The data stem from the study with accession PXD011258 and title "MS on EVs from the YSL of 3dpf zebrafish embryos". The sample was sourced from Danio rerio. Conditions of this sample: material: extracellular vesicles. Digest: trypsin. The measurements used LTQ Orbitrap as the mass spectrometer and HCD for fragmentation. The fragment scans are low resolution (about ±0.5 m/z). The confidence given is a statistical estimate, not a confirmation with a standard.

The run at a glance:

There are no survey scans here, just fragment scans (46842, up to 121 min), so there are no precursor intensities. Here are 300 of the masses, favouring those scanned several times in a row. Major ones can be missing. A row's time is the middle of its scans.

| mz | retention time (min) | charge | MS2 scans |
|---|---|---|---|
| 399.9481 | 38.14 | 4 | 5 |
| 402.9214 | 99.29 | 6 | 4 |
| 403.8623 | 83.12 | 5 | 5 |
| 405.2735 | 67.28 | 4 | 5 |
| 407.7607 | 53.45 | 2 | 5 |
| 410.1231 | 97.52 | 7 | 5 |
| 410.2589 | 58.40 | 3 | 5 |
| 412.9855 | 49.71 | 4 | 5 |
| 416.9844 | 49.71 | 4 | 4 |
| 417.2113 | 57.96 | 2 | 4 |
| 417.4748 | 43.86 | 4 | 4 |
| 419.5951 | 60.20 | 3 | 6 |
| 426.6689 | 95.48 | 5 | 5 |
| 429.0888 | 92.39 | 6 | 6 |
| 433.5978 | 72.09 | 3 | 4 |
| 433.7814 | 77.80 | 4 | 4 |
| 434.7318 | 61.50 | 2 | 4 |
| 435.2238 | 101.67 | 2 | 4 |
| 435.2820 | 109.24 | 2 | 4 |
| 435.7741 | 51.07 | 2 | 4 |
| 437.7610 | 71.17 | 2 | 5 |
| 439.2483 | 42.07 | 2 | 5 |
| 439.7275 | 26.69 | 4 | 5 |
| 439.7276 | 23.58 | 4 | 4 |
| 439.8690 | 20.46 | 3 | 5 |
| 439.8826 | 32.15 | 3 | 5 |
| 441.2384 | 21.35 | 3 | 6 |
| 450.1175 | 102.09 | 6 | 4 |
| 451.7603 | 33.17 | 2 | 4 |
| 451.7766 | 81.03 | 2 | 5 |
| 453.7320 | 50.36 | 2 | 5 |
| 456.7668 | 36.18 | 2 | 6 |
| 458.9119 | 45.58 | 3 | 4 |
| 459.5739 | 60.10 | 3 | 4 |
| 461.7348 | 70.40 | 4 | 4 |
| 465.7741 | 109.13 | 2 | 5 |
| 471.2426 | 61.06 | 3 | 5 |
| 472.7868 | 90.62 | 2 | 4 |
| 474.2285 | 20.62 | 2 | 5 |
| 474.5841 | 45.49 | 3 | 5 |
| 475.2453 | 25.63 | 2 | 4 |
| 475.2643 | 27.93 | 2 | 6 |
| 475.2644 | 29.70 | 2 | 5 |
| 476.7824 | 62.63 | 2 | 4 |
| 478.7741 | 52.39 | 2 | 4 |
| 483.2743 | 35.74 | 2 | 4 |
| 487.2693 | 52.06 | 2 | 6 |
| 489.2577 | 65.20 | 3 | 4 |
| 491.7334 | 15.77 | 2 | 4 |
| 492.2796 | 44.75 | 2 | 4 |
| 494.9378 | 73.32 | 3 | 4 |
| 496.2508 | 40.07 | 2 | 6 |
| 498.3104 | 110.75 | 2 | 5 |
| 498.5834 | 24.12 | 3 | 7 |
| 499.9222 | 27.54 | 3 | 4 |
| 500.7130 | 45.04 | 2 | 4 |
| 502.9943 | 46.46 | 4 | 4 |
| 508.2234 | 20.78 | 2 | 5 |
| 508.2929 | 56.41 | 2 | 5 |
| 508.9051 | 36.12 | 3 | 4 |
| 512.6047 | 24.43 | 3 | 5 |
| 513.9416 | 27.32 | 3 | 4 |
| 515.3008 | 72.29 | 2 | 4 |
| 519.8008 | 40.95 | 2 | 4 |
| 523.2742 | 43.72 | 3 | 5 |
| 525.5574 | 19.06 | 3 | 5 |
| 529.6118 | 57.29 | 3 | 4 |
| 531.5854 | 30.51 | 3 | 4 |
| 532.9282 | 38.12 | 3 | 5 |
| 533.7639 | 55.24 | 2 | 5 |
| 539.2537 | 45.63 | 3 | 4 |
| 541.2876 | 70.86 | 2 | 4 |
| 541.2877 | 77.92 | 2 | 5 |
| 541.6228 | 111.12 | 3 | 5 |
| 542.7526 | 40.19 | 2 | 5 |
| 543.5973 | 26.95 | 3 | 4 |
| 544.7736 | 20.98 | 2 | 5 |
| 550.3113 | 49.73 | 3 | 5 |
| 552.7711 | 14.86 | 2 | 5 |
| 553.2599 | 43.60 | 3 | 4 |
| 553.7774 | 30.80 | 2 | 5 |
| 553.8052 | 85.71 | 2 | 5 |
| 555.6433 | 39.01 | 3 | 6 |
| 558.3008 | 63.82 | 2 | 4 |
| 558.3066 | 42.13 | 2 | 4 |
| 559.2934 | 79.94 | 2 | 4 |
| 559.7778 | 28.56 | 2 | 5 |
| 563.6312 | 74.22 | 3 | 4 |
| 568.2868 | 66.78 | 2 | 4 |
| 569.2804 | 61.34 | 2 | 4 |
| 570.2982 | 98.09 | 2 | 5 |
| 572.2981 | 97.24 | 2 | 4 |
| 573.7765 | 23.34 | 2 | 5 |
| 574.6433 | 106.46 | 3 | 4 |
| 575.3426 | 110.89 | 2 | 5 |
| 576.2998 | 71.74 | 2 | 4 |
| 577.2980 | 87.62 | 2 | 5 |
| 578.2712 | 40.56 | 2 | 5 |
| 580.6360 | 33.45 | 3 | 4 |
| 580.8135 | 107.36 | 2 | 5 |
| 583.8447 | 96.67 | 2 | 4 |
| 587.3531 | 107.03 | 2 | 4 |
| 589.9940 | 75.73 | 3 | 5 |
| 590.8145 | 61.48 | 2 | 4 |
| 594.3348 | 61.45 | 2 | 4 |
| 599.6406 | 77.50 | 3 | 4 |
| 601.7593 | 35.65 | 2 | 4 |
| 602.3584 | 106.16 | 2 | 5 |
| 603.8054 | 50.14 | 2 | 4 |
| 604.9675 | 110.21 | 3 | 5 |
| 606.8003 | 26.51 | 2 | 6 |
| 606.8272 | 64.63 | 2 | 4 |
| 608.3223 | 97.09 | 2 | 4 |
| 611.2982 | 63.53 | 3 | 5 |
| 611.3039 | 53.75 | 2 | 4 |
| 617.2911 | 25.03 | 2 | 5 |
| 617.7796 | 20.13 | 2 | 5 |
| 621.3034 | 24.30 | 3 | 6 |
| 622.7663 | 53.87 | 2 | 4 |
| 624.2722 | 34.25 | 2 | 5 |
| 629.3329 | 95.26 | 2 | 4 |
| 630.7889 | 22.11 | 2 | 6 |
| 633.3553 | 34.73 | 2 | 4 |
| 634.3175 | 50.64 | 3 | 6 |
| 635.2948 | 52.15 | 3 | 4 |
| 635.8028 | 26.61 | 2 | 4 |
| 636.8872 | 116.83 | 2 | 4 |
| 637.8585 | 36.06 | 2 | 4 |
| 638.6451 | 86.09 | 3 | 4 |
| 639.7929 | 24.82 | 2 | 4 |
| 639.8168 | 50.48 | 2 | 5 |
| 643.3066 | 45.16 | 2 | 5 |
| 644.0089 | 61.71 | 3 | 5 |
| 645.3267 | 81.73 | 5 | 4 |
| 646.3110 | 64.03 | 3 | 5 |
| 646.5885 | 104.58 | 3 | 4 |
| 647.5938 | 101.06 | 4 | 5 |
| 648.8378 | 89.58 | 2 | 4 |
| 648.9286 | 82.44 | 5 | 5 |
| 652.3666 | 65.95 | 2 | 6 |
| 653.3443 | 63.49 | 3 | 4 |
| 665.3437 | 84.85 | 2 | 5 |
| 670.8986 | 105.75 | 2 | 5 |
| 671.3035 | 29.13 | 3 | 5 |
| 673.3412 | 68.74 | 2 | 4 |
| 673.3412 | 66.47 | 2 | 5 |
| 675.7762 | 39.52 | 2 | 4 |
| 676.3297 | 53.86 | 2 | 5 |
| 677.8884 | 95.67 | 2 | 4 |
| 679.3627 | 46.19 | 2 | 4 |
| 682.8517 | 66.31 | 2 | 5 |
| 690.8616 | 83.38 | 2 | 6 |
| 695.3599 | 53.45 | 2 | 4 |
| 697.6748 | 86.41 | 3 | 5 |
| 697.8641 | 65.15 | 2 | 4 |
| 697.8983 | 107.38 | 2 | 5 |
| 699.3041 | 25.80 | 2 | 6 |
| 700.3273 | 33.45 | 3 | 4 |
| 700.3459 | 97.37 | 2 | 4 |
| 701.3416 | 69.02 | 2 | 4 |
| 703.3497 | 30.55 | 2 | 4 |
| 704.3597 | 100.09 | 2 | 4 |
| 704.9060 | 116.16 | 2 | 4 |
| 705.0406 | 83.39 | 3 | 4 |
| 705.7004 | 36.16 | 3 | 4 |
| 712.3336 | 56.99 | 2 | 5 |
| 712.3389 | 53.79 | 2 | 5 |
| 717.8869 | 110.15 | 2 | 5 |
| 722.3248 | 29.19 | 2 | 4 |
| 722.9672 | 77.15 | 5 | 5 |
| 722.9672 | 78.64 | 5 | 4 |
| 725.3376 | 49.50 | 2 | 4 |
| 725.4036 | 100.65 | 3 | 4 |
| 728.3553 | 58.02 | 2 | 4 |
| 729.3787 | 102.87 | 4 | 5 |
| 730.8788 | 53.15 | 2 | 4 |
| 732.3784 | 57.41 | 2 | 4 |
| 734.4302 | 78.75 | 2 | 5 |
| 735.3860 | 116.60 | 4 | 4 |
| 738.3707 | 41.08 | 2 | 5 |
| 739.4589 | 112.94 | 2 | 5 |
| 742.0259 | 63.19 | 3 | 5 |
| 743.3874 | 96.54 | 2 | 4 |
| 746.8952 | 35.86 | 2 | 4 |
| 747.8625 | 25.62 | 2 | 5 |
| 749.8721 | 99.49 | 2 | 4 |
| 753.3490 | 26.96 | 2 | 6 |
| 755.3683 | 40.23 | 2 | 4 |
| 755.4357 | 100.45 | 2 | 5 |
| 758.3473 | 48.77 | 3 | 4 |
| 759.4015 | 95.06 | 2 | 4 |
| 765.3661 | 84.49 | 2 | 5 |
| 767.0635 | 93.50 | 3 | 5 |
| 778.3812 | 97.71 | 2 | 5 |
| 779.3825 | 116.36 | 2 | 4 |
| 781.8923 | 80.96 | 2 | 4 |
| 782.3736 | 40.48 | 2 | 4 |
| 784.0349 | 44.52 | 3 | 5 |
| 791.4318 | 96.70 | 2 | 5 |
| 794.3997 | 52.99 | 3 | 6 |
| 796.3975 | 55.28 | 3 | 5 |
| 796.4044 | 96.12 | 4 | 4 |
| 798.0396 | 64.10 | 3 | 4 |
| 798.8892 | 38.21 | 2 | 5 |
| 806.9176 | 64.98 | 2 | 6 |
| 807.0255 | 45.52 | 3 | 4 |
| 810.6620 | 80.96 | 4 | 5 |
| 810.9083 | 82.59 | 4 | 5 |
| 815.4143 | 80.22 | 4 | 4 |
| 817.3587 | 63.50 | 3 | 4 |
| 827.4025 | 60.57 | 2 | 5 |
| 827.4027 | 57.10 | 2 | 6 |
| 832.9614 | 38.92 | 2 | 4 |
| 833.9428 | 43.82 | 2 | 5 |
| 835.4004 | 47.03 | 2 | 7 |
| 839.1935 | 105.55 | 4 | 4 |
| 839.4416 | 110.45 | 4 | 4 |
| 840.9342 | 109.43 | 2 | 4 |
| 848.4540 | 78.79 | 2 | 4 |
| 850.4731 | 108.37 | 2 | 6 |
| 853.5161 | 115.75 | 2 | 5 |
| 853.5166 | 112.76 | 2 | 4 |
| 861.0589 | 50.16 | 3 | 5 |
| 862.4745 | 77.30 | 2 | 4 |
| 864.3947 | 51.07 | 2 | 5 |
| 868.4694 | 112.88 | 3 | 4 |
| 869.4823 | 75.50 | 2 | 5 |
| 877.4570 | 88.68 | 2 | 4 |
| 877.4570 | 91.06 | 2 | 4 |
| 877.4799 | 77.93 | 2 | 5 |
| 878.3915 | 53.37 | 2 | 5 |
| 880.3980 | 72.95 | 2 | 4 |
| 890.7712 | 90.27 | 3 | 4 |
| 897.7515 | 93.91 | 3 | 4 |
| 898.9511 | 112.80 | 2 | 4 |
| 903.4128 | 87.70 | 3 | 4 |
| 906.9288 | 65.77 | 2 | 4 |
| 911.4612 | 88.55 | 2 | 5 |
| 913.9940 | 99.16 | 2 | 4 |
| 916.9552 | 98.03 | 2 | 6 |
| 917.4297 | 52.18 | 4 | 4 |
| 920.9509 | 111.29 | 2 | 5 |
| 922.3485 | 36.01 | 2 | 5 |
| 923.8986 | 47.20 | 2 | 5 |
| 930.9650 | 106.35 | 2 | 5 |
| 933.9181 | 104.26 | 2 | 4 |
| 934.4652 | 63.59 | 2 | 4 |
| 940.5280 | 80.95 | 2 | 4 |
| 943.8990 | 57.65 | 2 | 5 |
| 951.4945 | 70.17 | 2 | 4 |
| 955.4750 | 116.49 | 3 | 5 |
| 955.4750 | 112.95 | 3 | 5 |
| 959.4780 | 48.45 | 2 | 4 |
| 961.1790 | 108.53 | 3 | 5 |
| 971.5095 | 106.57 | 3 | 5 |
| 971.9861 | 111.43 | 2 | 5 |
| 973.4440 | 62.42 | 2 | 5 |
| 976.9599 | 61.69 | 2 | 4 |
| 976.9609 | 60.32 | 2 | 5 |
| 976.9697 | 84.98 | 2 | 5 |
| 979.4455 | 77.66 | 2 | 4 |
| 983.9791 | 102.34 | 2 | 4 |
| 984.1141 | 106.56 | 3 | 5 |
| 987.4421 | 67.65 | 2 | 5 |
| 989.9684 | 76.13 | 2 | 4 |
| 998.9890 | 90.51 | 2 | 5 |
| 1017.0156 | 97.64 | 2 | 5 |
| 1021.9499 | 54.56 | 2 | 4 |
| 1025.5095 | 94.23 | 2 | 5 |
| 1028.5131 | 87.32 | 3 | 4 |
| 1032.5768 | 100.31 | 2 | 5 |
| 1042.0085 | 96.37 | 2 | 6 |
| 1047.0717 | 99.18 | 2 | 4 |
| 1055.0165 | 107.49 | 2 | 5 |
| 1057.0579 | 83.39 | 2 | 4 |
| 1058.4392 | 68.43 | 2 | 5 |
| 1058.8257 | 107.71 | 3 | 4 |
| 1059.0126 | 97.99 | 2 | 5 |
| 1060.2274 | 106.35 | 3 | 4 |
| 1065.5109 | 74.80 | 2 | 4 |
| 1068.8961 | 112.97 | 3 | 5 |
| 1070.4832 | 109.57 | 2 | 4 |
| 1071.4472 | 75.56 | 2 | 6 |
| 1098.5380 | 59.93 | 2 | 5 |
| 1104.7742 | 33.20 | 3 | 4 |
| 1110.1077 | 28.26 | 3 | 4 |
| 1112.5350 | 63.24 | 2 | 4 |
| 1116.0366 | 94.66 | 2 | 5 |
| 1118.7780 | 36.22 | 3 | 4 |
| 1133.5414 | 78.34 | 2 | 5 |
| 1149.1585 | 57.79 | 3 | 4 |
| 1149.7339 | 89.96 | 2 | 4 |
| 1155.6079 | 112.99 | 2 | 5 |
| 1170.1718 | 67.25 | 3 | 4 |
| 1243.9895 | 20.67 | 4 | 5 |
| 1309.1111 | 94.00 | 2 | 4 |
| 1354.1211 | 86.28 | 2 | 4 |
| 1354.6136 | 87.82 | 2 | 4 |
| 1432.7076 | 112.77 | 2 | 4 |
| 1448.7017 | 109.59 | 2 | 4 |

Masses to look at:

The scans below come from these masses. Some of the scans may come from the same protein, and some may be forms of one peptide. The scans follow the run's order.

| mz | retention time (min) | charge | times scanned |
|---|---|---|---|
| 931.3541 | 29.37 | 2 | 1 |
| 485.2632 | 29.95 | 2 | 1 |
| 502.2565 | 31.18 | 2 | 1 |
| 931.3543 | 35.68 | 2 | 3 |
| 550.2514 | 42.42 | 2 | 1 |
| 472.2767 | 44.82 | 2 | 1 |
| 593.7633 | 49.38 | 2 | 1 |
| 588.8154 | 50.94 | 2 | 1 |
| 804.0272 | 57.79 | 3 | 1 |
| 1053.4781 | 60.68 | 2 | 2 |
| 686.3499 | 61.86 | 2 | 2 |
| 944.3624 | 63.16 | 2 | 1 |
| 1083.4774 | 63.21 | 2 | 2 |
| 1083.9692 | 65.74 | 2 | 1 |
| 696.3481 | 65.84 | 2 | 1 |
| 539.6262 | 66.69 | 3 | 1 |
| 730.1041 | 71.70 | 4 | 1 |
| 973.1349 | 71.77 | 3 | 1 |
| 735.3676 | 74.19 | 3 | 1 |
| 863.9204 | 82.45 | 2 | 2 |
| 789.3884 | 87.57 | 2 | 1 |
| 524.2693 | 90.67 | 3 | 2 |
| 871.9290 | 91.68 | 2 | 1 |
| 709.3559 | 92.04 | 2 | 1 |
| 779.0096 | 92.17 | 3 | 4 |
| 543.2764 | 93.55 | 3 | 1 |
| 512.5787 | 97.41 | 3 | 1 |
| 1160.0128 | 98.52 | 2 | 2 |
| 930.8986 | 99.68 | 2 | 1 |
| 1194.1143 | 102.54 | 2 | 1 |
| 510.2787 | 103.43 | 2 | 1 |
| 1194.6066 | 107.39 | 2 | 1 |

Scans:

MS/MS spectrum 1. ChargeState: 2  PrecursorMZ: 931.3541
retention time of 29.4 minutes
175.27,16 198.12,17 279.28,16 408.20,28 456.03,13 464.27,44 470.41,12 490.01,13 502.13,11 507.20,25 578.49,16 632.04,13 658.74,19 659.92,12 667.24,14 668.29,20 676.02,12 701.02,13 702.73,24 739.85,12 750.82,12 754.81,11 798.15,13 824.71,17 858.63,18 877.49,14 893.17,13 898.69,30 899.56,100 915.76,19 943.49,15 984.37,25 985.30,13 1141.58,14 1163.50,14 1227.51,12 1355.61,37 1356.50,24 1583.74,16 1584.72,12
Labelled peaks: 464.27 y3+, 1355.61 y10+, 408.20 b3+, 984.37 y7+, 507.20 b4+, 1356.50 y10+ iso1, 279.28 b2+, 1583.74 y12+, 175.27 y1+, 985.30 y7+ iso1, 1227.51 y9+, 1584.72 y12+ iso1
Call: M[Oxidation]MEVQNEC[Carbamidomethyl]M[Oxidation]NVC[Carbamidomethyl]ER
How sure: 0.50
Lower-ranked matches: MM[Oxidation]EVQNEC[Carbamidomethyl]M[Oxidation]NVC[Carbamidomethyl]ER - 0.45
The site of the modification is ambiguous.
From: Beta-crystallin B1 (crybb1, Q6DGZ8)

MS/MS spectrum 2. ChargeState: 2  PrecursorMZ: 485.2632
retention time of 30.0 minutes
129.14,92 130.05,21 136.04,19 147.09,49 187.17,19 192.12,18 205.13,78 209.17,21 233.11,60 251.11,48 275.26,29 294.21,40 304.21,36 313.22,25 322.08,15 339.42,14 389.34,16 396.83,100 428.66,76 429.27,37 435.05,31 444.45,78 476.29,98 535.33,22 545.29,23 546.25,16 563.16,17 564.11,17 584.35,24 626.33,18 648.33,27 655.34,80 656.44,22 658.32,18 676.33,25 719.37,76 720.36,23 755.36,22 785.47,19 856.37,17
Labelled peaks: 476.29 parent-H2O++, 129.14 y1-H2O+, 719.37 y6+, 428.66 y7++, 233.11 b2-H2O+, 147.09 y1+, 251.11 b2+, 294.21 y2+ or a3+, 304.21 b3-H2O+, 648.33 y5+, 676.33 b6+, 545.29 b5-H2O+, 720.36 y6+ iso1, 535.33 y4+, 658.32 b6-H2O+, 563.16 b5+, 856.37 y7+, 322.08 b3+
Call: [Acetyl]-AHAIQIM[Oxidation]K
How sure: 0.85
Lower-ranked matches: anything else - 0.15
From: Large ribosomal subunit protein eL20 (rpl18a, Q7ZWJ4)

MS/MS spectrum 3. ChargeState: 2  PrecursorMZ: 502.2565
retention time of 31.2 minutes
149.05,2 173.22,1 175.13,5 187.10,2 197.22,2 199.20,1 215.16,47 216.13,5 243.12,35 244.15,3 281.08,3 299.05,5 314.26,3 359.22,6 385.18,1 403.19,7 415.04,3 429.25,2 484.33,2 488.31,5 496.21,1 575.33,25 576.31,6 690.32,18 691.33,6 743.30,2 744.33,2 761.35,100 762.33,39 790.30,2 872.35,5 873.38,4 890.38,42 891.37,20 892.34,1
Labelled peaks: 761.35 y7+, 215.16 a2+, 890.38 y8+, 762.33 y7+ iso1, 243.12 b2+, 575.33 y5+, 891.37 y8+ iso1, 690.32 y6+, 359.22 y3+, 576.31 y5+ iso1, 691.33 y6+ iso1, 872.35 y8-H2O+, 175.13 y1+, 488.31 y4+, 314.26 b3+, 743.30 y7-H2O+, 429.25 b4+
Call: IEADSELAR
How sure: 0.99
From: Major vault protein (mvp, Q6P3L0)

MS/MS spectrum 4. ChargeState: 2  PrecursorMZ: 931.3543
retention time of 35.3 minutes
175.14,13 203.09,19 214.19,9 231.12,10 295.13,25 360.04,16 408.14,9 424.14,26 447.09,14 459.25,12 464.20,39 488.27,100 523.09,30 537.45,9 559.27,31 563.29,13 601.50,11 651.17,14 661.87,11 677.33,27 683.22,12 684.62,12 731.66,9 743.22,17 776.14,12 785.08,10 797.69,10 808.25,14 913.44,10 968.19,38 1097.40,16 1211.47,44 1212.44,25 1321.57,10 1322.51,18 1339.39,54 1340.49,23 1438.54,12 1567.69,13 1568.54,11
Labelled peaks: 1339.39 y10+, 1211.47 y9+, 464.20 y3+, 968.19 y7+, 523.09 b4+, 677.33 y5+, 424.14 b3+, 1212.44 y9+ iso1, 295.13 b2+, 1340.49 y10+ iso1, 1322.51 y10-NH3+, 1097.40 y8+, 651.17 b5+, 808.25 y6+, 447.09 y3-NH3+, 175.14 y1+, 563.29 y4+, 1567.69 y12+, 1438.54 y11+, 1568.54 y12+ iso1, 1321.57 y10-H2O+
Call: M[Oxidation]M[Oxidation]EVQNEC[Carbamidomethyl]MNVC[Carbamidomethyl]ER
How sure: 0.99
From: Beta-crystallin B1 (crybb1, Q6DGZ8)

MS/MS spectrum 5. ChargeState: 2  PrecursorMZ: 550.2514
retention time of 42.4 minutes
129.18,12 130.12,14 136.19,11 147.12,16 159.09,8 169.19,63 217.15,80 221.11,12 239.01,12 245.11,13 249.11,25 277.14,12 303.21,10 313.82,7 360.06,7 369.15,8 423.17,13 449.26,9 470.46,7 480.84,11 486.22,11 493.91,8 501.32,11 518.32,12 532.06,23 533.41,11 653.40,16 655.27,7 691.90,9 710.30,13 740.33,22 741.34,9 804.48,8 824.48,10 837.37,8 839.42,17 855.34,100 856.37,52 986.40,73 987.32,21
Labelled peaks: 855.34 y7+, 217.15 a2+, 986.40 y8+, 856.37 y7+ iso1, 740.33 y6+, 987.32 y8+ iso1, 147.12 y1+, 653.40 y5+, 130.12 y1-NH3+, 245.11 b2+, 423.17 y3+, 129.18 y1-H2O+, 824.48 b7+, 741.34 y6+ iso1, 837.37 y7-H2O+, 493.91 y8++, 360.06 b3+
Call: IMDSETFEK
How sure: 0.99
From: CAAX prenyl protease (zmpste24, Q802Z1)

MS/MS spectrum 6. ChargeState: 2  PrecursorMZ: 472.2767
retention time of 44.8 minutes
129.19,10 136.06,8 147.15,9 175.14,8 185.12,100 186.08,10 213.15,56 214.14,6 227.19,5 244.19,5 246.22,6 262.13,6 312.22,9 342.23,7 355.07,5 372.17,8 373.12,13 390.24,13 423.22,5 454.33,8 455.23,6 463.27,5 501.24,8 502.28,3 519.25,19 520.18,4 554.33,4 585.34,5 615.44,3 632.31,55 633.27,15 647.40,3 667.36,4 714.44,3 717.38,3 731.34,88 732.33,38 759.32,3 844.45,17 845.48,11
Labelled peaks: 185.12 a2+, 731.34 y6+, 213.15 b2+, 632.31 y5+, 732.33 y6+ iso1, 519.25 y4+, 844.45 y7+, 633.27 y5+ iso1, 390.24 y3+, 373.12 y3-NH3+, 845.48 y7+ iso1, 129.19 y1-H2O+, 312.22 b3+, 147.15 y1+, 501.24 y4-H2O+, 372.17 y3-H2O+, 262.13 y2+, 244.19 y2-H2O+, 463.27 parent-H2O++, 520.18 y4+ iso1, 554.33 b5+, 714.44 y6-NH3+
Call: VLVLEQDK
How sure: 0.99
From: Inactive all-trans-retinol 13,14-reductase (retsatl, B0S6C5)

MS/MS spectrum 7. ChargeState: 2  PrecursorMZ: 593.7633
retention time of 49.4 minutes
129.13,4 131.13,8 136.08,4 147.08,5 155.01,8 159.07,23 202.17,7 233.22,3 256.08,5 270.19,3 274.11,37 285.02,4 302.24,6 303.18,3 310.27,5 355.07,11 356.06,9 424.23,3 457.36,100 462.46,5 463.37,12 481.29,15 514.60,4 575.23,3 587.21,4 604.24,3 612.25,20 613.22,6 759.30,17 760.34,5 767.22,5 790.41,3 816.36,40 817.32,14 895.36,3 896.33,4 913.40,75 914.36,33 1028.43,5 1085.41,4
Labelled peaks: 457.36 y8++, 913.40 y8+, 816.36 y7+, 274.11 b3+, 914.36 y8+ iso1, 159.07 b2+, 612.25 y5+, 759.30 y6+, 481.29 y4+, 817.32 y7+ iso1, 131.13 a2+, 613.22 y5+ iso1, 147.08 y1+, 1028.43 y9+, 310.27 y2+, 760.34 y6+ iso1, 256.08 b3-H2O+, 896.33 y8-NH3+, 136.08 immonium Y, 1085.41 y10+, 129.13 y1-H2O+, 575.23 b6+, 424.23 y3+, 895.36 y8-H2O+
Call: TGDPGFMGNYK
How sure: 0.99
From: Beta-crystallin B1 (crybb1, Q6DGZ8)

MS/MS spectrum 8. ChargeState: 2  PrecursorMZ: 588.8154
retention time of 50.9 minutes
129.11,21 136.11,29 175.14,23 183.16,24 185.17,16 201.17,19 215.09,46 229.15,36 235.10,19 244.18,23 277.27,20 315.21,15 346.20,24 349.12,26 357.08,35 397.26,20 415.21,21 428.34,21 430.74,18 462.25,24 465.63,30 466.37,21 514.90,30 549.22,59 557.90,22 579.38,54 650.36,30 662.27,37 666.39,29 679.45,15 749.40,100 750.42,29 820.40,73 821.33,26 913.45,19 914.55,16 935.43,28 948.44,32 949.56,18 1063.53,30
Labelled peaks: 749.40 y7+, 820.40 y8+, 549.22 y5+, 579.38 parent-H2O++, 662.27 y6+, 229.15 b2+, 357.08 b3+, 948.44 y9+, 1063.53 y10+, 750.42 y7+ iso1, 349.12 y3+, 821.33 y8+ iso1, 462.25 y4+, 244.18 y2-H2O+, 175.14 y1+, 428.34 b4+, 201.17 a2+, 949.56 y9+ iso1
Call: LDQASLSLSSR
How sure: 0.99
From: Phosphate-regulating neutral endopeptidase PHEX isoform X1 (phex, A0AC58IPQ3)

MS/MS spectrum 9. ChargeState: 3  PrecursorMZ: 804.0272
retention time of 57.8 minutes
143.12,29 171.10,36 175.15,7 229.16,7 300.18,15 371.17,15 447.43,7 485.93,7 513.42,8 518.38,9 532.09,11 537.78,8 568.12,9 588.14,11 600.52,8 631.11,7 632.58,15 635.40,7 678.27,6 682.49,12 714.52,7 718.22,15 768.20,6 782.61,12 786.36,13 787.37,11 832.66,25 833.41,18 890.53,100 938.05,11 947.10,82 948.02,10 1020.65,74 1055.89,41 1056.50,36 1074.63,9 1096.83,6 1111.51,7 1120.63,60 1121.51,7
Labelled peaks: 890.53 y15++, 947.10 y16++, 1020.65 y17++, 1120.63 y19++, 1055.89 y18++, 171.10 b2+, 143.12 a2+, 832.66 y14++, 300.18 b3+, 718.22 y12++, 371.17 b4+, 632.58 y10++, 782.61 y13++, 938.05 y16-H2O++, 588.14 y15-H2O+++, 518.38 b5+, 568.12 y9++, 631.11 b6+, 1111.51 y19-H2O++, 175.15 y1+
Call: AVEAFIDTQGDEAEEEERESR
How sure: 0.99
From: Major vault protein (mvp, Q6P3L0)

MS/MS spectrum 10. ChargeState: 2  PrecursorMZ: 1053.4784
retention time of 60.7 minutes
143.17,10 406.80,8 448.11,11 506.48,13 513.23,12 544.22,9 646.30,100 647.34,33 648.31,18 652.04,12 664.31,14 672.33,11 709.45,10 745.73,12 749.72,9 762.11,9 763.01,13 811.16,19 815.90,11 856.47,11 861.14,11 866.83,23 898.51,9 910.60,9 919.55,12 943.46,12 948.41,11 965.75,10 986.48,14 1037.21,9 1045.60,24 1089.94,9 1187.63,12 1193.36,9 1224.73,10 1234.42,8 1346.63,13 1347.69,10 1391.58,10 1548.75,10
Labelled peaks: 646.30 y6+, 647.34 y6+ iso1, 1346.63 y13+, 943.46 y9+, 856.47 y8+, 448.11 y4+, 1347.69 y13+ iso1, 709.45 y14++, 143.17 a2+
Call: AVVDGSC[Carbamidomethyl]AC[Carbamidomethyl]GDASPIPTSVDK
How sure: 0.90
From: inorganic diphosphatase (ppa1b, Q568N9)

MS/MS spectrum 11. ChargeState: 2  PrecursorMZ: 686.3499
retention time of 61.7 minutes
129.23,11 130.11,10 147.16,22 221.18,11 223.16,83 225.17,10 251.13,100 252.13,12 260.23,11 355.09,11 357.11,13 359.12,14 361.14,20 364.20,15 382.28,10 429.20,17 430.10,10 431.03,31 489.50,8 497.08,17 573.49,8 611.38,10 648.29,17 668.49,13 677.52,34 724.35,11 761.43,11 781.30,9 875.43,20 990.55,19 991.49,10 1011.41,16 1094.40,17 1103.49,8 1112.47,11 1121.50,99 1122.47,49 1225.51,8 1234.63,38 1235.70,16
Labelled peaks: 251.13 b2+, 1121.50 y10+, 223.16 a2+, 1122.47 y10+ iso1, 1234.63 y11+, 677.52 parent-H2O++, 147.16 y1+, 361.14 y3+, 875.43 y8+, 990.55 y9+, 497.08 b4+, 648.29 y6+, 429.20 y8-H2O++, 1094.40 b10-H2O+, 1011.41 b9+, 1235.70 y11+ iso1, 364.20 b3-H2O+, 724.35 b6+, 260.23 y2+, 761.43 y7+, 1112.47 b10+, 991.49 y9+ iso1, 611.38 b5+, 382.28 b3+ or b7-H2O++, 781.30 b7+, 1103.49 y10-H2O+, 1225.51 b11+
Call: HLMDNLGTETLK
How sure: 0.99
From: Major vault protein (mvp, Q6P3L0)

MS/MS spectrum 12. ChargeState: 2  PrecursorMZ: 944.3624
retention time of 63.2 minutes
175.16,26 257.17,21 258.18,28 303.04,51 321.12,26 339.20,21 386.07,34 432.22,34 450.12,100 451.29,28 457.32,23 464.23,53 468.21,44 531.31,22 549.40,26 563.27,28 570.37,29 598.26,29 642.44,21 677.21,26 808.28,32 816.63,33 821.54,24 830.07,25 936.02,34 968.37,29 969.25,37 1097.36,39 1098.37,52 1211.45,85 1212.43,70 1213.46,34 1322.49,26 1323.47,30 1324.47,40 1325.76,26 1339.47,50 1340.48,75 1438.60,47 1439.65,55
Labelled peaks: 450.12 b3+, 1211.45 y9+, 1212.43 y9+ iso1, 464.23 y3+, 303.04 b2-H2O+, 1339.47 y10+, 1438.60 y11+, 1097.36 y8+, 432.22 b3-H2O+, 808.28 y6+, 968.37 y7+, 563.27 y4+, 451.29 b3+ iso1, 175.16 y1+, 1322.49 y10-NH3+, 677.21 y5+ or b5+, 549.40 y8++, 321.12 b2+, 531.31 b4-H2O+
Call: [Acetyl]-MM[Oxidation]EVQNEC[Carbamidomethyl]MNVC[Carbamidomethyl]ER
How sure: 0.40
Lower-ranked matches: [Acetyl]-M[Oxidation]MEVQNEC[Carbamidomethyl]MNVC[Carbamidomethyl]ER - 0.25; anything else - 0.35
The site of the modification is ambiguous.
From: Beta-crystallin B1 (crybb1, Q6DGZ8), if the peptide is right

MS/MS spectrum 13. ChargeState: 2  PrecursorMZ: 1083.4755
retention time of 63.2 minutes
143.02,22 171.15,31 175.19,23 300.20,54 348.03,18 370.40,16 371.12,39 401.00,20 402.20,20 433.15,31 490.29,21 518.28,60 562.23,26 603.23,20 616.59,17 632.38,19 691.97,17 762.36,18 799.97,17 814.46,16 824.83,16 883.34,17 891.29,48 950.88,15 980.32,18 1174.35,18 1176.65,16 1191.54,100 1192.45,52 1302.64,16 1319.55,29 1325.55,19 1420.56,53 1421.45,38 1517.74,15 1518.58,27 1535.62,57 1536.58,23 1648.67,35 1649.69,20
Labelled peaks: 1191.54 y10+, 518.28 b5+, 1535.62 y13+, 300.20 b3+, 1420.56 y12+, 1192.45 y10+ iso1, 891.29 y7+, 371.12 b4+, 1421.45 y12+ iso1, 1648.67 y14+, 433.15 y3+, 171.15 b2+, 1319.55 y11+, 1518.58 y13-NH3+, 562.23 y4+, 175.19 y1+, 1536.58 y13+ iso1, 143.02 a2+, 490.29 a5+, 603.23 a6+, 1649.69 y14+ iso1, 762.36 y6+, 824.83 y14++
Call: AVEAFIDTQGQDEAEEEER
How sure: 0.99
From: a variant or close relative of Major vault protein (mvp, Q6P3L0)

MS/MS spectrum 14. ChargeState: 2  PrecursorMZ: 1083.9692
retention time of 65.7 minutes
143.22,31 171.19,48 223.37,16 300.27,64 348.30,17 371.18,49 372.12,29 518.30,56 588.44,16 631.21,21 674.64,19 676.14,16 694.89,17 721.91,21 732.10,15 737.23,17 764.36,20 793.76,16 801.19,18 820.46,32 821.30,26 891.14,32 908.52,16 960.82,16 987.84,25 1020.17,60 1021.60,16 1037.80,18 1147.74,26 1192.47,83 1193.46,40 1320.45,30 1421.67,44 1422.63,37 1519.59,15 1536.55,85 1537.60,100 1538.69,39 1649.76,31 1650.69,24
Compared with scan 9, this peptide measures about 243.14 Da lighter. Shared peaks include scan 9's b2+, b3+, b4+, b5+ and b6+.
Labelled peaks: 1537.60 y13+ iso1, 1536.55 y13+, 1192.47 y10+, 300.27 b3+, 1020.17 y8+, 518.30 b5+, 371.18 b4+, 171.19 b2+, 1421.67 y12+, 1193.46 y10+ iso1, 1422.63 y12+ iso1, 820.46 y6+, 891.14 y7+, 143.22 a2+, 1649.76 y14+, 1320.45 y11+, 1147.74 b11+, 1650.69 y14+ iso1, 631.21 b6+, 1519.59 y13-NH3+
Call: AVEAFIDTQGDEAEEEERE
How sure: 0.99
From: Major vault protein (mvp, Q6P3L0)

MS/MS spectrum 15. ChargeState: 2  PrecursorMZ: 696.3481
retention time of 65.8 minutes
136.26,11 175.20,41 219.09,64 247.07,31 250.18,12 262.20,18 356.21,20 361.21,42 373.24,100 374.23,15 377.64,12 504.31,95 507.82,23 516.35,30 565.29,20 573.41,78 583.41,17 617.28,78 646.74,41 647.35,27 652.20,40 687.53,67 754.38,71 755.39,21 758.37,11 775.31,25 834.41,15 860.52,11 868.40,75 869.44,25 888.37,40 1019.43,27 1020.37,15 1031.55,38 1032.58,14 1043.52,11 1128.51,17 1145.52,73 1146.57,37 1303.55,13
Labelled peaks: 373.24 y3+, 504.31 y4+, 617.28 y5+, 573.41 y9++, 868.40 y7+, 1145.52 y9+, 754.38 y6+, 687.53 parent-H2O++, 219.09 a2+, 361.21 b3+, 175.20 y1+, 646.74 y10++, 888.37 b7+, 1031.55 y8+, 1146.57 y9+ iso1, 247.07 b2+, 516.35 y8++, 1019.43 b8+, 775.31 b6+, 869.44 y7+ iso1, 755.39 y6+ iso1, 356.21 y3-NH3+, 1128.51 y9-NH3+, 374.23 y3+ iso1, 1020.37 b8+ iso1, 1032.58 y8+ iso1, 377.64 y6++, 758.37 b6-NH3+
Call: VFNYNHLMPTR
How sure: 0.99
From: Large ribosomal subunit protein eL27 (rpl27, Q7ZV82)

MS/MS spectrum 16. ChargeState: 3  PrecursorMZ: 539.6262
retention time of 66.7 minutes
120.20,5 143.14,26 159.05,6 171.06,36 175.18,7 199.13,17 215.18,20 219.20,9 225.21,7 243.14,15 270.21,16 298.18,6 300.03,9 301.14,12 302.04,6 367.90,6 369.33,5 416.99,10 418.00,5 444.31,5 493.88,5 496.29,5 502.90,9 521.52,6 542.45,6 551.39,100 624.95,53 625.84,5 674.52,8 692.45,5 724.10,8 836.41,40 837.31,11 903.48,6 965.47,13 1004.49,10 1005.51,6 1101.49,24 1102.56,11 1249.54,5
Labelled peaks: 551.39 y9++, 624.95 y10++, 171.06 b2+, 143.14 a2+, 1101.49 y9+, 270.21 b3+, 1102.56 y9+ iso1, 1004.49 y8+, 416.99 y10+++, 502.90 y8++, 674.52 y11++, 724.10 y12++, 175.18 y1+, 367.90 y9+++, 903.48 y7+, 1005.51 y8+ iso1, 542.45 y9-H2O++, 120.20 immonium F, 493.88 y8-H2O++, 369.33 b4+
Call: AVVVFPTDENLKER
How sure: 0.99
From: Heterogeneous nuclear ribonucleoprotein U (hnrnpub, Q5RHQ7)

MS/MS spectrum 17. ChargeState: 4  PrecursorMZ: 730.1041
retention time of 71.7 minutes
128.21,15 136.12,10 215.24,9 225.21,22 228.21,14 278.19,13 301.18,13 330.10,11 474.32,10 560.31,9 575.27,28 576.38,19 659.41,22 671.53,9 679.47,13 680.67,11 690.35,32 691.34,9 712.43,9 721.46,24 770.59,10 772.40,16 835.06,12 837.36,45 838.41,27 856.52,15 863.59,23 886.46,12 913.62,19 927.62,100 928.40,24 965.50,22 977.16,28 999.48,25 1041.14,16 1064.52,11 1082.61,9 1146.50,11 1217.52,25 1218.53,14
Labelled peaks: 927.62 b16++, 837.36 y8+, 690.35 y7+, 575.27 y6+, 977.16 b17++, 838.41 y8+ iso1, 863.59 b15++, 965.50 y9+, 659.41 b5+, 772.40 b6+, 1041.14 b18++, 228.21 y2-H2O+, 301.18 b2+, 835.06 b14++, 886.46 b7+, 1064.52 y10+, 330.10 b5++, 136.12 immonium Y, 770.59 b13++, 691.34 y7+ iso1, 560.31 b4+
Call: HYC[Carbamidomethyl]VVLNPAVRDDEGQVQFDGSGQVK
How sure: 0.99
From: Major vault protein (mvp, Q6P3L0)

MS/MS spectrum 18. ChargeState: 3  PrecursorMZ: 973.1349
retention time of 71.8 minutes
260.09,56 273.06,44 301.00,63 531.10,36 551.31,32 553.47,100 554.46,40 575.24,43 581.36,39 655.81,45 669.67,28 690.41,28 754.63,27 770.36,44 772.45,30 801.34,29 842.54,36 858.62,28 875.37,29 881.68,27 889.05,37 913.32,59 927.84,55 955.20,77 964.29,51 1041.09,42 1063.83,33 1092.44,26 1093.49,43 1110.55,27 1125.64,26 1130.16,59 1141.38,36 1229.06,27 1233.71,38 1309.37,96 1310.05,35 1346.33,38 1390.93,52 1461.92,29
Same neutral mass as scan 17, in a different charge state and at about the same time. Shared peaks include scan 17's b2+, b6+, b13++, b18++, y6+ and y7+.
Labelled peaks: 1309.37 y24++, 301.00 b2+, 1130.16 y21++, 927.84 b16++ or y25+++, 1390.93 y25++, 655.81 b11++, 770.36 b13++, 273.06 a2+, 575.24 y6+, 1041.09 b18++, 772.45 b6+, 690.41 y7+, 1229.06 y23++, 1125.64 a10+
Call: HYC[Carbamidomethyl]VVLNPAVRDDEGQVQFDGSGQVK
How sure: 0.90
From: Major vault protein (mvp, Q6P3L0)

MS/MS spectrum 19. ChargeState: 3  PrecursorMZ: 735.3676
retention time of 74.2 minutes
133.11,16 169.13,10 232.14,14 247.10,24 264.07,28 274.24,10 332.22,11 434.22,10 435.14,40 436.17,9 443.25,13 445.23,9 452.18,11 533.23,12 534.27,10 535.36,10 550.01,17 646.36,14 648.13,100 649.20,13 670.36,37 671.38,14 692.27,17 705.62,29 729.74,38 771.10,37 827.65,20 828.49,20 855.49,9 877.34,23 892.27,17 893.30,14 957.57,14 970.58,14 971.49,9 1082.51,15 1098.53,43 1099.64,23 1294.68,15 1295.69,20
Labelled peaks: 648.13 y13++, 1098.53 y11+, 435.14 b3-NH3+, 729.74 parent-H2O+++, 670.36 y6+, 771.10 y15++, 705.62 y14++, 264.07 a2+, 877.34 y17++, 1099.64 y11+ iso1, 827.65 y16++, 892.27 b7-H2O+, 550.01 y11++, 1294.68 y13+, 671.38 y6+ iso1, 970.58 y9+, 646.36 b5-H2O+, 533.23 b4-H2O+, 332.22 y3+, 452.18 b3+, 274.24 b2-H2O+, 434.22 b3-H2O+, 436.17 b3-NH3+ iso1, 855.49 y8+, 971.49 y9+ iso1, 445.23 y4+
Call: QYC[Carbamidomethyl]VIMDPVGADGKPQLGQK
How sure: 0.99
From: Major vault protein (mvp, Q6P3L0)

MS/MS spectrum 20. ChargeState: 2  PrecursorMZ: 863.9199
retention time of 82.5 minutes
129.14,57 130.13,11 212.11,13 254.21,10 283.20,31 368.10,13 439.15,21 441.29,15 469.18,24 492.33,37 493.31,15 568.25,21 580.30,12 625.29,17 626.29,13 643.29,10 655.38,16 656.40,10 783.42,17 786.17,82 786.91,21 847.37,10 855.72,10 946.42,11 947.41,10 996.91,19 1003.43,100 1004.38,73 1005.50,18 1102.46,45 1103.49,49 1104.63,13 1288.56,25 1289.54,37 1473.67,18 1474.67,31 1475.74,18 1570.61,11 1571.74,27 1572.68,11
Labelled peaks: 1003.43 y8+, 786.17 y14++, 1004.38 y8+ iso1, 129.14 a1+, 1102.46 y9+, 492.33 y4+, 283.20 a3+, 1288.56 y10+, 439.15 b5+, 1473.67 y13+, 625.29 b6+, 783.42 y6+, 655.38 y5+, 493.31 y4+ iso1, 368.10 b4+, 946.42 y7+, 1570.61 y14+, 254.21 b2+, 855.72 parent-NH3++
Call: [Carbamidomethyl]-VPGGAWVGYQYPGYR
How sure: 0.85
Lower-ranked matches: anything else - 0.15
From: Beta-crystallin B1 (crybb1, Q6DGZ8)

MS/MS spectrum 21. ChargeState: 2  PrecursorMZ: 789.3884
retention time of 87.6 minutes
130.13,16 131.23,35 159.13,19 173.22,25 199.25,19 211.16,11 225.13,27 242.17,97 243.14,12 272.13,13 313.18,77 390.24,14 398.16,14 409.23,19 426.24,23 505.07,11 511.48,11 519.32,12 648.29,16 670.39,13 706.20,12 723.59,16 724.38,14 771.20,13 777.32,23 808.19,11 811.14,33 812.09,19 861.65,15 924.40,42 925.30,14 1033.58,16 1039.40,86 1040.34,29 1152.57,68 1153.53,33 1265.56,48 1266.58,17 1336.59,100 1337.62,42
Labelled peaks: 1336.59 y12+, 242.17 b2+, 1039.40 y9+, 313.18 b3+, 1152.57 y10+, 1265.56 y11+, 1337.62 y12+ iso1, 924.40 y8+, 1153.53 y10+ iso1, 1040.34 y9+ iso1, 225.13 b2-NH3+, 777.32 y7+, 426.24 b4+, 409.23 b4-NH3+, 1266.58 y11+ iso1, 648.29 y6+, 130.13 y1-NH3+, 925.30 y8+ iso1, 390.24 y4+, 519.32 y5+, 511.48 a5+ or y9-H2O++
Call: LQALLDFEEEGGEK
How sure: 0.99
From: Major vault protein (mvp, Q6P3L0)

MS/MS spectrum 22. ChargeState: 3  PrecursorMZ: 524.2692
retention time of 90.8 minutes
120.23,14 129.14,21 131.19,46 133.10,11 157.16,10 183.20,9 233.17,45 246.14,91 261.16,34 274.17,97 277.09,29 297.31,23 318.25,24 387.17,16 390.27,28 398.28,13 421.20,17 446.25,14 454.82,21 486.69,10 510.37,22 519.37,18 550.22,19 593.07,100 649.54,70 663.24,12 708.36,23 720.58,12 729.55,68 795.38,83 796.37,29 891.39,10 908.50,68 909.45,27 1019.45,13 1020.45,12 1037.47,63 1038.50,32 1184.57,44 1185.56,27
Labelled peaks: 593.07 y10++, 274.17 b2+, 246.14 a2+, 795.38 y7+, 649.54 y11++, 729.55 y12++, 908.50 y8+, 1037.47 y9+, 131.19 y2++, 1184.57 y10+, 261.16 y2+, 1038.50 y9+ iso1, 796.37 y7+ iso1, 909.45 y8+ iso1, 1185.56 y10+ iso1, 318.25 y3+, 708.36 y6+, 297.31 y5++, 510.37 y9-H2O++, 129.14 y1-H2O+, 454.82 y8++, 519.37 y9++, 387.17 b3+, 446.25 y4+, 120.23 immonium F, 398.28 y7++, 720.58 y12-H2O++, 663.24 b5+, 486.69 y12+++
Call: IC[Carbamidomethyl]LFELSDFKGNK
How sure: 0.99
From: Beta-crystallin B1 (crybb1, Q6DGZ8)

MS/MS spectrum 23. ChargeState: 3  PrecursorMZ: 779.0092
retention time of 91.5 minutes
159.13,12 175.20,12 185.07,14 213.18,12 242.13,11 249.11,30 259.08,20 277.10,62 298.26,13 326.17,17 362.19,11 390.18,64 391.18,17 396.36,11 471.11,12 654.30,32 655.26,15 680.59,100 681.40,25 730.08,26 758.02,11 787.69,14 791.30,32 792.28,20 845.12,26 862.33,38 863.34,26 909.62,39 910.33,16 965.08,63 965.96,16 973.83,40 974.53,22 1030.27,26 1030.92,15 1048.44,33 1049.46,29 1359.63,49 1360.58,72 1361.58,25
Labelled peaks: 680.59 y11++, 390.18 b3+, 277.10 b2+, 1359.63 y11+, 973.83 y16++, 909.62 y15++, 862.33 y7+, 1048.44 y8+, 654.30 y5+, 791.30 y6+, 249.11 a2+, 863.34 y7+ iso1, 845.12 y14++, 1030.27 y17++, 730.08 y12++ or y18+++, 792.28 y6+ iso1, 259.08 b2-H2O+, 391.18 b3+ iso1, 655.26 y5+ iso1, 787.69 y13++, 175.20 y1+, 159.13 immonium W, 396.36 y6++, 362.19 a3+
Call: M[Oxidation]EIQEDDVPTLWAHGFC[Carbamidomethyl]DR
How sure: 0.99
From: Beta-crystallin B1 (crybb1, Q6DGZ8)

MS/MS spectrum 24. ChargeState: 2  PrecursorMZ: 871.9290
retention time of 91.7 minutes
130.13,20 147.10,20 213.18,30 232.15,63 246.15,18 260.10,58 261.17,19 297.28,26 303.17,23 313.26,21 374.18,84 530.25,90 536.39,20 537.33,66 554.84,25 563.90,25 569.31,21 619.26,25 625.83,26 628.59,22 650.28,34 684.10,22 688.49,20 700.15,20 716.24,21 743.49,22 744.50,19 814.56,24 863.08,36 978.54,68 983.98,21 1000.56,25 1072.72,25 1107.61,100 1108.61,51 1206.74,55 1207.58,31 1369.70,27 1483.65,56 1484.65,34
Labelled peaks: 1107.61 y10+, 374.18 y4+ or b3+, 978.54 y9+, 537.33 y5+, 232.15 y2+ or a2+, 260.10 b2+, 1483.65 y13+, 1206.74 y11+, 1108.61 y10+ iso1, 863.08 parent-H2O++, 650.28 y6+, 1484.65 y13+ iso1, 1207.58 y11+ iso1, 1369.70 y12+, 619.26 b5-NH3+, 303.17 y3+
Call: C[Carbamidomethyl]VNYVENTLIYAAGR
How sure: 0.99
From: Phosphate-regulating neutral endopeptidase PHEX isoform X1 (phex, A0AC58IPQ3)

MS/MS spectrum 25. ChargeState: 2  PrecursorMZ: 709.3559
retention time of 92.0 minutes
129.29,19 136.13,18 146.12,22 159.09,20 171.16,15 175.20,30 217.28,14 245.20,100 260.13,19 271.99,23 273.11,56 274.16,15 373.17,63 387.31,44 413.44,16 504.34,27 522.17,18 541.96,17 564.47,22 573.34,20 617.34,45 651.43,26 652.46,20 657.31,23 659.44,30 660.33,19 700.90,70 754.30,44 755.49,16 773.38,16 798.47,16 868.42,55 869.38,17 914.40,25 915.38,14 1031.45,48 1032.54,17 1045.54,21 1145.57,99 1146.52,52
Relative to scan 15, this peptide measures about 26.02 Da heavier. Shared peaks include that scan's y3+, y4+, y5+, y6+, y7+, y8+, y9+ and y9++. Shifted by that mass: that scan's b2+ to 273.11, b3+ to 387.31, b7+ to 914.40, b8+ to 1045.54.
Labelled peaks: 245.20 a2+, 1145.57 y9+, 373.17 y3+, 273.11 b2+, 868.42 y7+, 1146.52 y9+ iso1, 1031.45 y8+, 617.34 y5+, 387.31 b3+, 754.30 y6+, 175.20 y1+, 504.34 y4+, 914.40 b7+, 564.47 y9-H2O++, 1045.54 b8+, 573.34 y9++, 136.13 immonium Y, 522.17 a4+, 1032.54 y8+ iso1, 869.38 y7+ iso1, 773.38 a6+, 755.49 y6+ iso1, 915.38 b7+ iso1
Call: [Delta:H(2)C(2)]-VFNYNHLMPTR
How sure: 0.75
Lower-ranked matches: anything else - 0.25
From: Large ribosomal subunit protein eL27 (rpl27, Q7ZV82), if the peptide is right

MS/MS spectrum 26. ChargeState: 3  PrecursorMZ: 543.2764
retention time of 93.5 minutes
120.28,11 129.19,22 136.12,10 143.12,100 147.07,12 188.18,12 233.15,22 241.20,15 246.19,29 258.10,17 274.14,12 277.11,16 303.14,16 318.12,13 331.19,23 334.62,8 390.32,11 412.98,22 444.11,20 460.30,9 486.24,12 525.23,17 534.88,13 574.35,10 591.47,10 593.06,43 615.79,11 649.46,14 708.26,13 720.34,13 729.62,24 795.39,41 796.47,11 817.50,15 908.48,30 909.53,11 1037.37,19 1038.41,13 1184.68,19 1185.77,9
Against scan 22, this peptide measures about 57.02 Da heavier. The peaks in common include scan 22's y6+, y7+, y8+, y9+, y10+, y10++, y11++ and y12++. Moved by the same mass: scan 22's b2+ to 331.19, b3+ to 444.11, b5+ to 720.34.
Labelled peaks: 143.12 a1+, 593.06 y10++, 795.39 y7+, 908.48 y8+, 729.62 y12++, 331.19 b2+, 444.11 b3+, 1037.37 y9+, 1184.68 y10+, 303.14 a2+, 649.46 y11++, 720.34 b5+, 1038.41 y9+ iso1, 708.26 y6+, 318.12 y3+, 147.07 y1+, 909.53 y8+ iso1, 120.28 immonium F, 796.47 y7+ iso1, 1185.77 y10+ iso1
Call: [Carbamidomethyl]-IC[Carbamidomethyl]LFELSDFKGNK
How sure: 0.90
From: Beta-crystallin B1 (crybb1, Q6DGZ8)

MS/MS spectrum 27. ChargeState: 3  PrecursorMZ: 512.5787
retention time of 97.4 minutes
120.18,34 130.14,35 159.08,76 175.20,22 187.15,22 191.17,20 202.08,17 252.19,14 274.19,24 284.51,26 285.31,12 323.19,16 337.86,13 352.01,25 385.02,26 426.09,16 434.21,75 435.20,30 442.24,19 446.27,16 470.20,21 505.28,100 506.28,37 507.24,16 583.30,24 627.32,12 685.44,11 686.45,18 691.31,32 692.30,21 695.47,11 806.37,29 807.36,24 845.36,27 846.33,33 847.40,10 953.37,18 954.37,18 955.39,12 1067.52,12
Labelled peaks: 505.28 y4+, 159.08 immonium W, 434.21 y3+, 506.28 y4+ iso1, 120.18 immonium F, 691.31 y5+, 435.20 y3+ iso1, 806.37 y6+, 845.36 b7+, 274.19 y2+, 583.30 b5+, 175.20 y1+, 470.20 b4+, 191.17 a2+, 442.24 a4+, 953.37 y7+
Call: FANHLFDWAC[Carbamidomethyl]VR
How sure: 0.99
From: Inactive all-trans-retinol 13,14-reductase (retsatl, B0S6C5)

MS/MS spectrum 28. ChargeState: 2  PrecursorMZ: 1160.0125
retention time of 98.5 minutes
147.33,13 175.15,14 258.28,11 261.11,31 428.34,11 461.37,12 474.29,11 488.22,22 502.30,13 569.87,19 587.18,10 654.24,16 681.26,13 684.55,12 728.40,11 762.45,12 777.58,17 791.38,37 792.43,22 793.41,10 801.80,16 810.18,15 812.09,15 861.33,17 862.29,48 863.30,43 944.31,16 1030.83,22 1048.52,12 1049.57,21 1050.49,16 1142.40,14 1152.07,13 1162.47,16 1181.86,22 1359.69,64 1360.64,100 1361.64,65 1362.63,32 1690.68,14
Relative to scan 23, this peptide measures about 16.00 Da lighter. Recurring here: scan 23's y1+, y5+, y6+, y7+, y8+ and y11+. Moved by the same mass: scan 23's b2+ to 261.11.
Labelled peaks: 1359.69 y11+, 862.29 y7+, 791.38 y6+, 261.11 b2+, 792.43 y6+ iso1, 861.33 b7+, 654.24 y5+, 175.15 y1+, 502.30 b4+, 1048.52 y8+, 728.40 b6-H2O+, 474.29 a4+
Call: MEIQEDDVPTLWAHGFC[Carbamidomethyl]DR
How sure: 0.99
From: Beta-crystallin B1 (crybb1, Q6DGZ8)

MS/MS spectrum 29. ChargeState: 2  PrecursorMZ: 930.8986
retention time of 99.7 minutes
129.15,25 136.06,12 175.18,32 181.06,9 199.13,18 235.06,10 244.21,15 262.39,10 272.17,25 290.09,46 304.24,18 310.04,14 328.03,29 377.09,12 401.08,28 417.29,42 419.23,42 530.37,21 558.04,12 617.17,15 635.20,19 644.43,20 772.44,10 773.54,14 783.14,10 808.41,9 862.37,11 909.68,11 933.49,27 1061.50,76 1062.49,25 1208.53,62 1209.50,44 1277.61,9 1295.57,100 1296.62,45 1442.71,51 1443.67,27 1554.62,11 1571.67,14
Labelled peaks: 1295.57 y10+, 1061.50 y8+, 1208.53 y9+, 1442.71 y11+, 290.09 b2+, 1296.62 y10+ iso1, 1209.50 y9+ iso1, 417.29 y3+, 419.23 b3+, 175.18 y1+, 401.08 b3-H2O+, 1443.67 y11+ iso1, 272.17 b2-H2O+, 1062.49 y8+ iso1, 530.37 y4+, 644.43 y5+, 635.20 b5-H2O+, 304.24 y2+, 1571.67 y12+, 772.44 y6+, 1277.61 y10-H2O+
Call: [Acetyl]-SC[Carbamidomethyl]EFSFEC[Carbamidomethyl]QNILER
How sure: 0.85
Lower-ranked matches: anything else - 0.15
From: Beta-crystallin A2 (cryba2b, Q45FX9)

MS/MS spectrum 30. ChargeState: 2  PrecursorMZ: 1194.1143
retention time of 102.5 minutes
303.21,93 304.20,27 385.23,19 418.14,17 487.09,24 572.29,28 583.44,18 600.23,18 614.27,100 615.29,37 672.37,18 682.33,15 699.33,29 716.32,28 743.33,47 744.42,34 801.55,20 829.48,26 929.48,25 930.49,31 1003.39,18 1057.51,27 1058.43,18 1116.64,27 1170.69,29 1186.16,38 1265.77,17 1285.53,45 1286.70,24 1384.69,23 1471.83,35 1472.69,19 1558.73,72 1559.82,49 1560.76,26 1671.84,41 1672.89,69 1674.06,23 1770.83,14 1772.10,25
Labelled peaks: 614.27 y5+, 303.21 y2+, 1558.73 y14+, 1559.82 y14+ iso1, 743.33 y6+, 1285.53 y11+, 1671.84 y15+, 615.29 y5+ iso1, 1471.83 y13+, 1170.69 y10+, 699.33 b7-NH3+, 716.32 b7+, 1057.51 y9+, 829.48 b8+, 929.48 y8+, 1286.70 y11+ iso1, 487.09 b5-NH3+, 1384.69 y12+, 801.55 a8+, 1472.69 y13+ iso1, 600.23 b6-NH3+, 1058.43 y9+ iso1, 1003.39 b10+, 418.14 y3+, 1770.83 y16+
Call: FGQNGLVISSVDIQSVEPVDQR
How sure: 0.99
From: Major vault protein (mvp, Q6P3L0)

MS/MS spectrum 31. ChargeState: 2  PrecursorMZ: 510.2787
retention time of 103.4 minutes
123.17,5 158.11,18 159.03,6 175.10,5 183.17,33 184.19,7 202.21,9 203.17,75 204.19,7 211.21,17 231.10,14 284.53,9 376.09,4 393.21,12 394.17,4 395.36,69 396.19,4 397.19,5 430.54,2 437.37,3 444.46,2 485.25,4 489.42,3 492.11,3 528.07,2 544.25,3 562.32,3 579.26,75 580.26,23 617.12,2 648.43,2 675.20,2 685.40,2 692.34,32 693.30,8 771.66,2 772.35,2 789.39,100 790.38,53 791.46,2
Labelled peaks: 789.39 y6+, 203.17 a2+, 579.26 y4+, 395.36 y6++, 790.38 y6+ iso1, 692.34 y5+, 580.26 y4+ iso1, 158.11 y1-NH3+, 231.10 b2+, 393.21 y3+, 693.30 y5+ iso1, 175.10 y1+, 394.17 y3+ iso1, 376.09 y3-NH3+, 562.32 y4-NH3+, 772.35 y6-NH3+
Call: MVPLWFAR
How sure: 0.99
From: Inactive all-trans-retinol 13,14-reductase (retsatl, B0S6C5)

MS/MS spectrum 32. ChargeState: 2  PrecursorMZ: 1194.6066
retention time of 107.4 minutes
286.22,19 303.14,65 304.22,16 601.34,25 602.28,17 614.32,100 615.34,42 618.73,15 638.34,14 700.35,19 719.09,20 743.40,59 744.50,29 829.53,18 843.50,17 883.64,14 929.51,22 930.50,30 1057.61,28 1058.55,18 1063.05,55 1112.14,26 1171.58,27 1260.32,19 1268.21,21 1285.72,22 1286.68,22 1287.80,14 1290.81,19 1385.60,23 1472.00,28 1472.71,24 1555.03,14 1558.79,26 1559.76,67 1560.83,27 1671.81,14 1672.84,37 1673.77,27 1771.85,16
Compared with scan 30, this peptide measures about 0.98 Da heavier. The peaks in common include scan 30's b8+, y2+, y5+, y6+ and y8+.
Labelled peaks: 614.32 y5+, 1559.76 y14+, 303.14 y2+, 743.40 y6+, 615.34 y5+ iso1, 1672.84 y15+, 744.50 y6+ iso1, 1673.77 y15+ iso1, 1560.83 y14+ iso1, 1171.58 y10+, 1112.14 y21-H2O++, 1472.71 y13+, 1385.60 y12+, 929.51 y8+, 286.22 y2-NH3+, 829.53 b8+, 1058.55 y9+, 1771.85 y16+
Call: FGQNGLVISSVDIQ[Deamidated]SVEPVDQR
How sure: 0.55
Lower-ranked matches: FGQNGLVISSVDIQSVEPVDQ[Deamidated]R - 0.25; anything else - 0.20
The site of the modification is ambiguous.
From: Major vault protein (mvp, Q6P3L0), if the peptide is right

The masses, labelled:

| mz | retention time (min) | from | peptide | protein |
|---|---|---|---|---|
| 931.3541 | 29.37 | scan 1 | M[Oxidation]MEVQNEC[Carbamidomethyl]M[Oxidation]NVC[Carbamidomethyl]ER (site uncertain) | crybb1 |
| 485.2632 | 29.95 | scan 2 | [Acetyl]-AHAIQIM[Oxidation]K | rpl18a |
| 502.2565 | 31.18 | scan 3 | IEADSELAR | mvp |
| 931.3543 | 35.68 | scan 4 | M[Oxidation]M[Oxidation]EVQNEC[Carbamidomethyl]MNVC[Carbamidomethyl]ER | crybb1 |
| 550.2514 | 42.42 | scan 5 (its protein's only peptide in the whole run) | IMDSETFEK | zmpste24 (rests on one peptide) |
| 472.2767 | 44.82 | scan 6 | VLVLEQDK | retsatl |
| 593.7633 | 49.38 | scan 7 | TGDPGFMGNYK | crybb1 |
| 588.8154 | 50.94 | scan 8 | LDQASLSLSSR | phex |
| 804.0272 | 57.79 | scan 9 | AVEAFIDTQGDEAEEEERESR | mvp |
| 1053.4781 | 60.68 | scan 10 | AVVDGSC[Carbamidomethyl]AC[Carbamidomethyl]GDASPIPTSVDK | ppa1b |
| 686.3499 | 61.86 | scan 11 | HLMDNLGTETLK | mvp |
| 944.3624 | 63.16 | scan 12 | [Acetyl]-MM[Oxidation]EVQNEC[Carbamidomethyl]MNVC[Carbamidomethyl]ER (only a guess) | crybb1, if the peptide is right |
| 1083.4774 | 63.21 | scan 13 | AVEAFIDTQGQDEAEEEER | a variant or close relative of mvp |
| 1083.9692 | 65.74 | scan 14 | AVEAFIDTQGDEAEEEERE | mvp |
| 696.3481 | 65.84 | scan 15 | VFNYNHLMPTR | rpl27 |
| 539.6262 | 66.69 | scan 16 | AVVVFPTDENLKER | hnrnpub |
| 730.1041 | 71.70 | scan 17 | HYC[Carbamidomethyl]VVLNPAVRDDEGQVQFDGSGQVK | mvp |
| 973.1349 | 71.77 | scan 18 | HYC[Carbamidomethyl]VVLNPAVRDDEGQVQFDGSGQVK | mvp |
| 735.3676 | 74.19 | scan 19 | QYC[Carbamidomethyl]VIMDPVGADGKPQLGQK | mvp |
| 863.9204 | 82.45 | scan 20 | [Carbamidomethyl]-VPGGAWVGYQYPGYR | crybb1 |
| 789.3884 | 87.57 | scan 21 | LQALLDFEEEGGEK | mvp |
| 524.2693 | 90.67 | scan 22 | IC[Carbamidomethyl]LFELSDFKGNK | crybb1 |
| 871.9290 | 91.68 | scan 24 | C[Carbamidomethyl]VNYVENTLIYAAGR | phex |
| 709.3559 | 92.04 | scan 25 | [Delta:H(2)C(2)]-VFNYNHLMPTR (uncertain) | rpl27, if the peptide is right |
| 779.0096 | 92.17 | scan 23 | M[Oxidation]EIQEDDVPTLWAHGFC[Carbamidomethyl]DR | crybb1 |
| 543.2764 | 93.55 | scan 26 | [Carbamidomethyl]-IC[Carbamidomethyl]LFELSDFKGNK | crybb1 |
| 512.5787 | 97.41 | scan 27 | FANHLFDWAC[Carbamidomethyl]VR | retsatl |
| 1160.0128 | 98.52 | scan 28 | MEIQEDDVPTLWAHGFC[Carbamidomethyl]DR | crybb1 |
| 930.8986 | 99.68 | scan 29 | [Acetyl]-SC[Carbamidomethyl]EFSFEC[Carbamidomethyl]QNILER | cryba2b |
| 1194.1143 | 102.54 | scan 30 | FGQNGLVISSVDIQSVEPVDQR | mvp |
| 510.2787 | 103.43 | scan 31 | MVPLWFAR | retsatl |
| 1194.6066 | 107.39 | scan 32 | FGQNGLVISSVDIQ[Deamidated]SVEPVDQR (uncertain) | mvp, if the peptide is right |

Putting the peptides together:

- Scans 1, 4, 7, 20, 22, 23, 26 and 28: 5 peptides of Beta-crystallin B1 (crybb1, Q6DGZ8). These scans cover residues 32-42, 55-68, 133-164 and 170-184 of its 232 residues. Scan 12 may belong here too.
- Scans 3, 9, 11, 13, 14, 17, 18, 19, 21 and 30: 9 peptides of Major vault protein (mvp, Q6P3L0) or of its close relatives. Scan 32 may belong here too.
- Scans 6, 27 and 31: 3 peptides of Inactive all-trans-retinol 13,14-reductase (retsatl, B0S6C5). These scans cover residues 89-96, 209-216 and 487-498 of its 604 residues.
- Scans 8 and 24: 2 peptides of Phosphate-regulating neutral endopeptidase PHEX isoform X1 (phex, A0AC58IPQ3). These scans cover residues 219-229 and 402-416 of its 745 residues.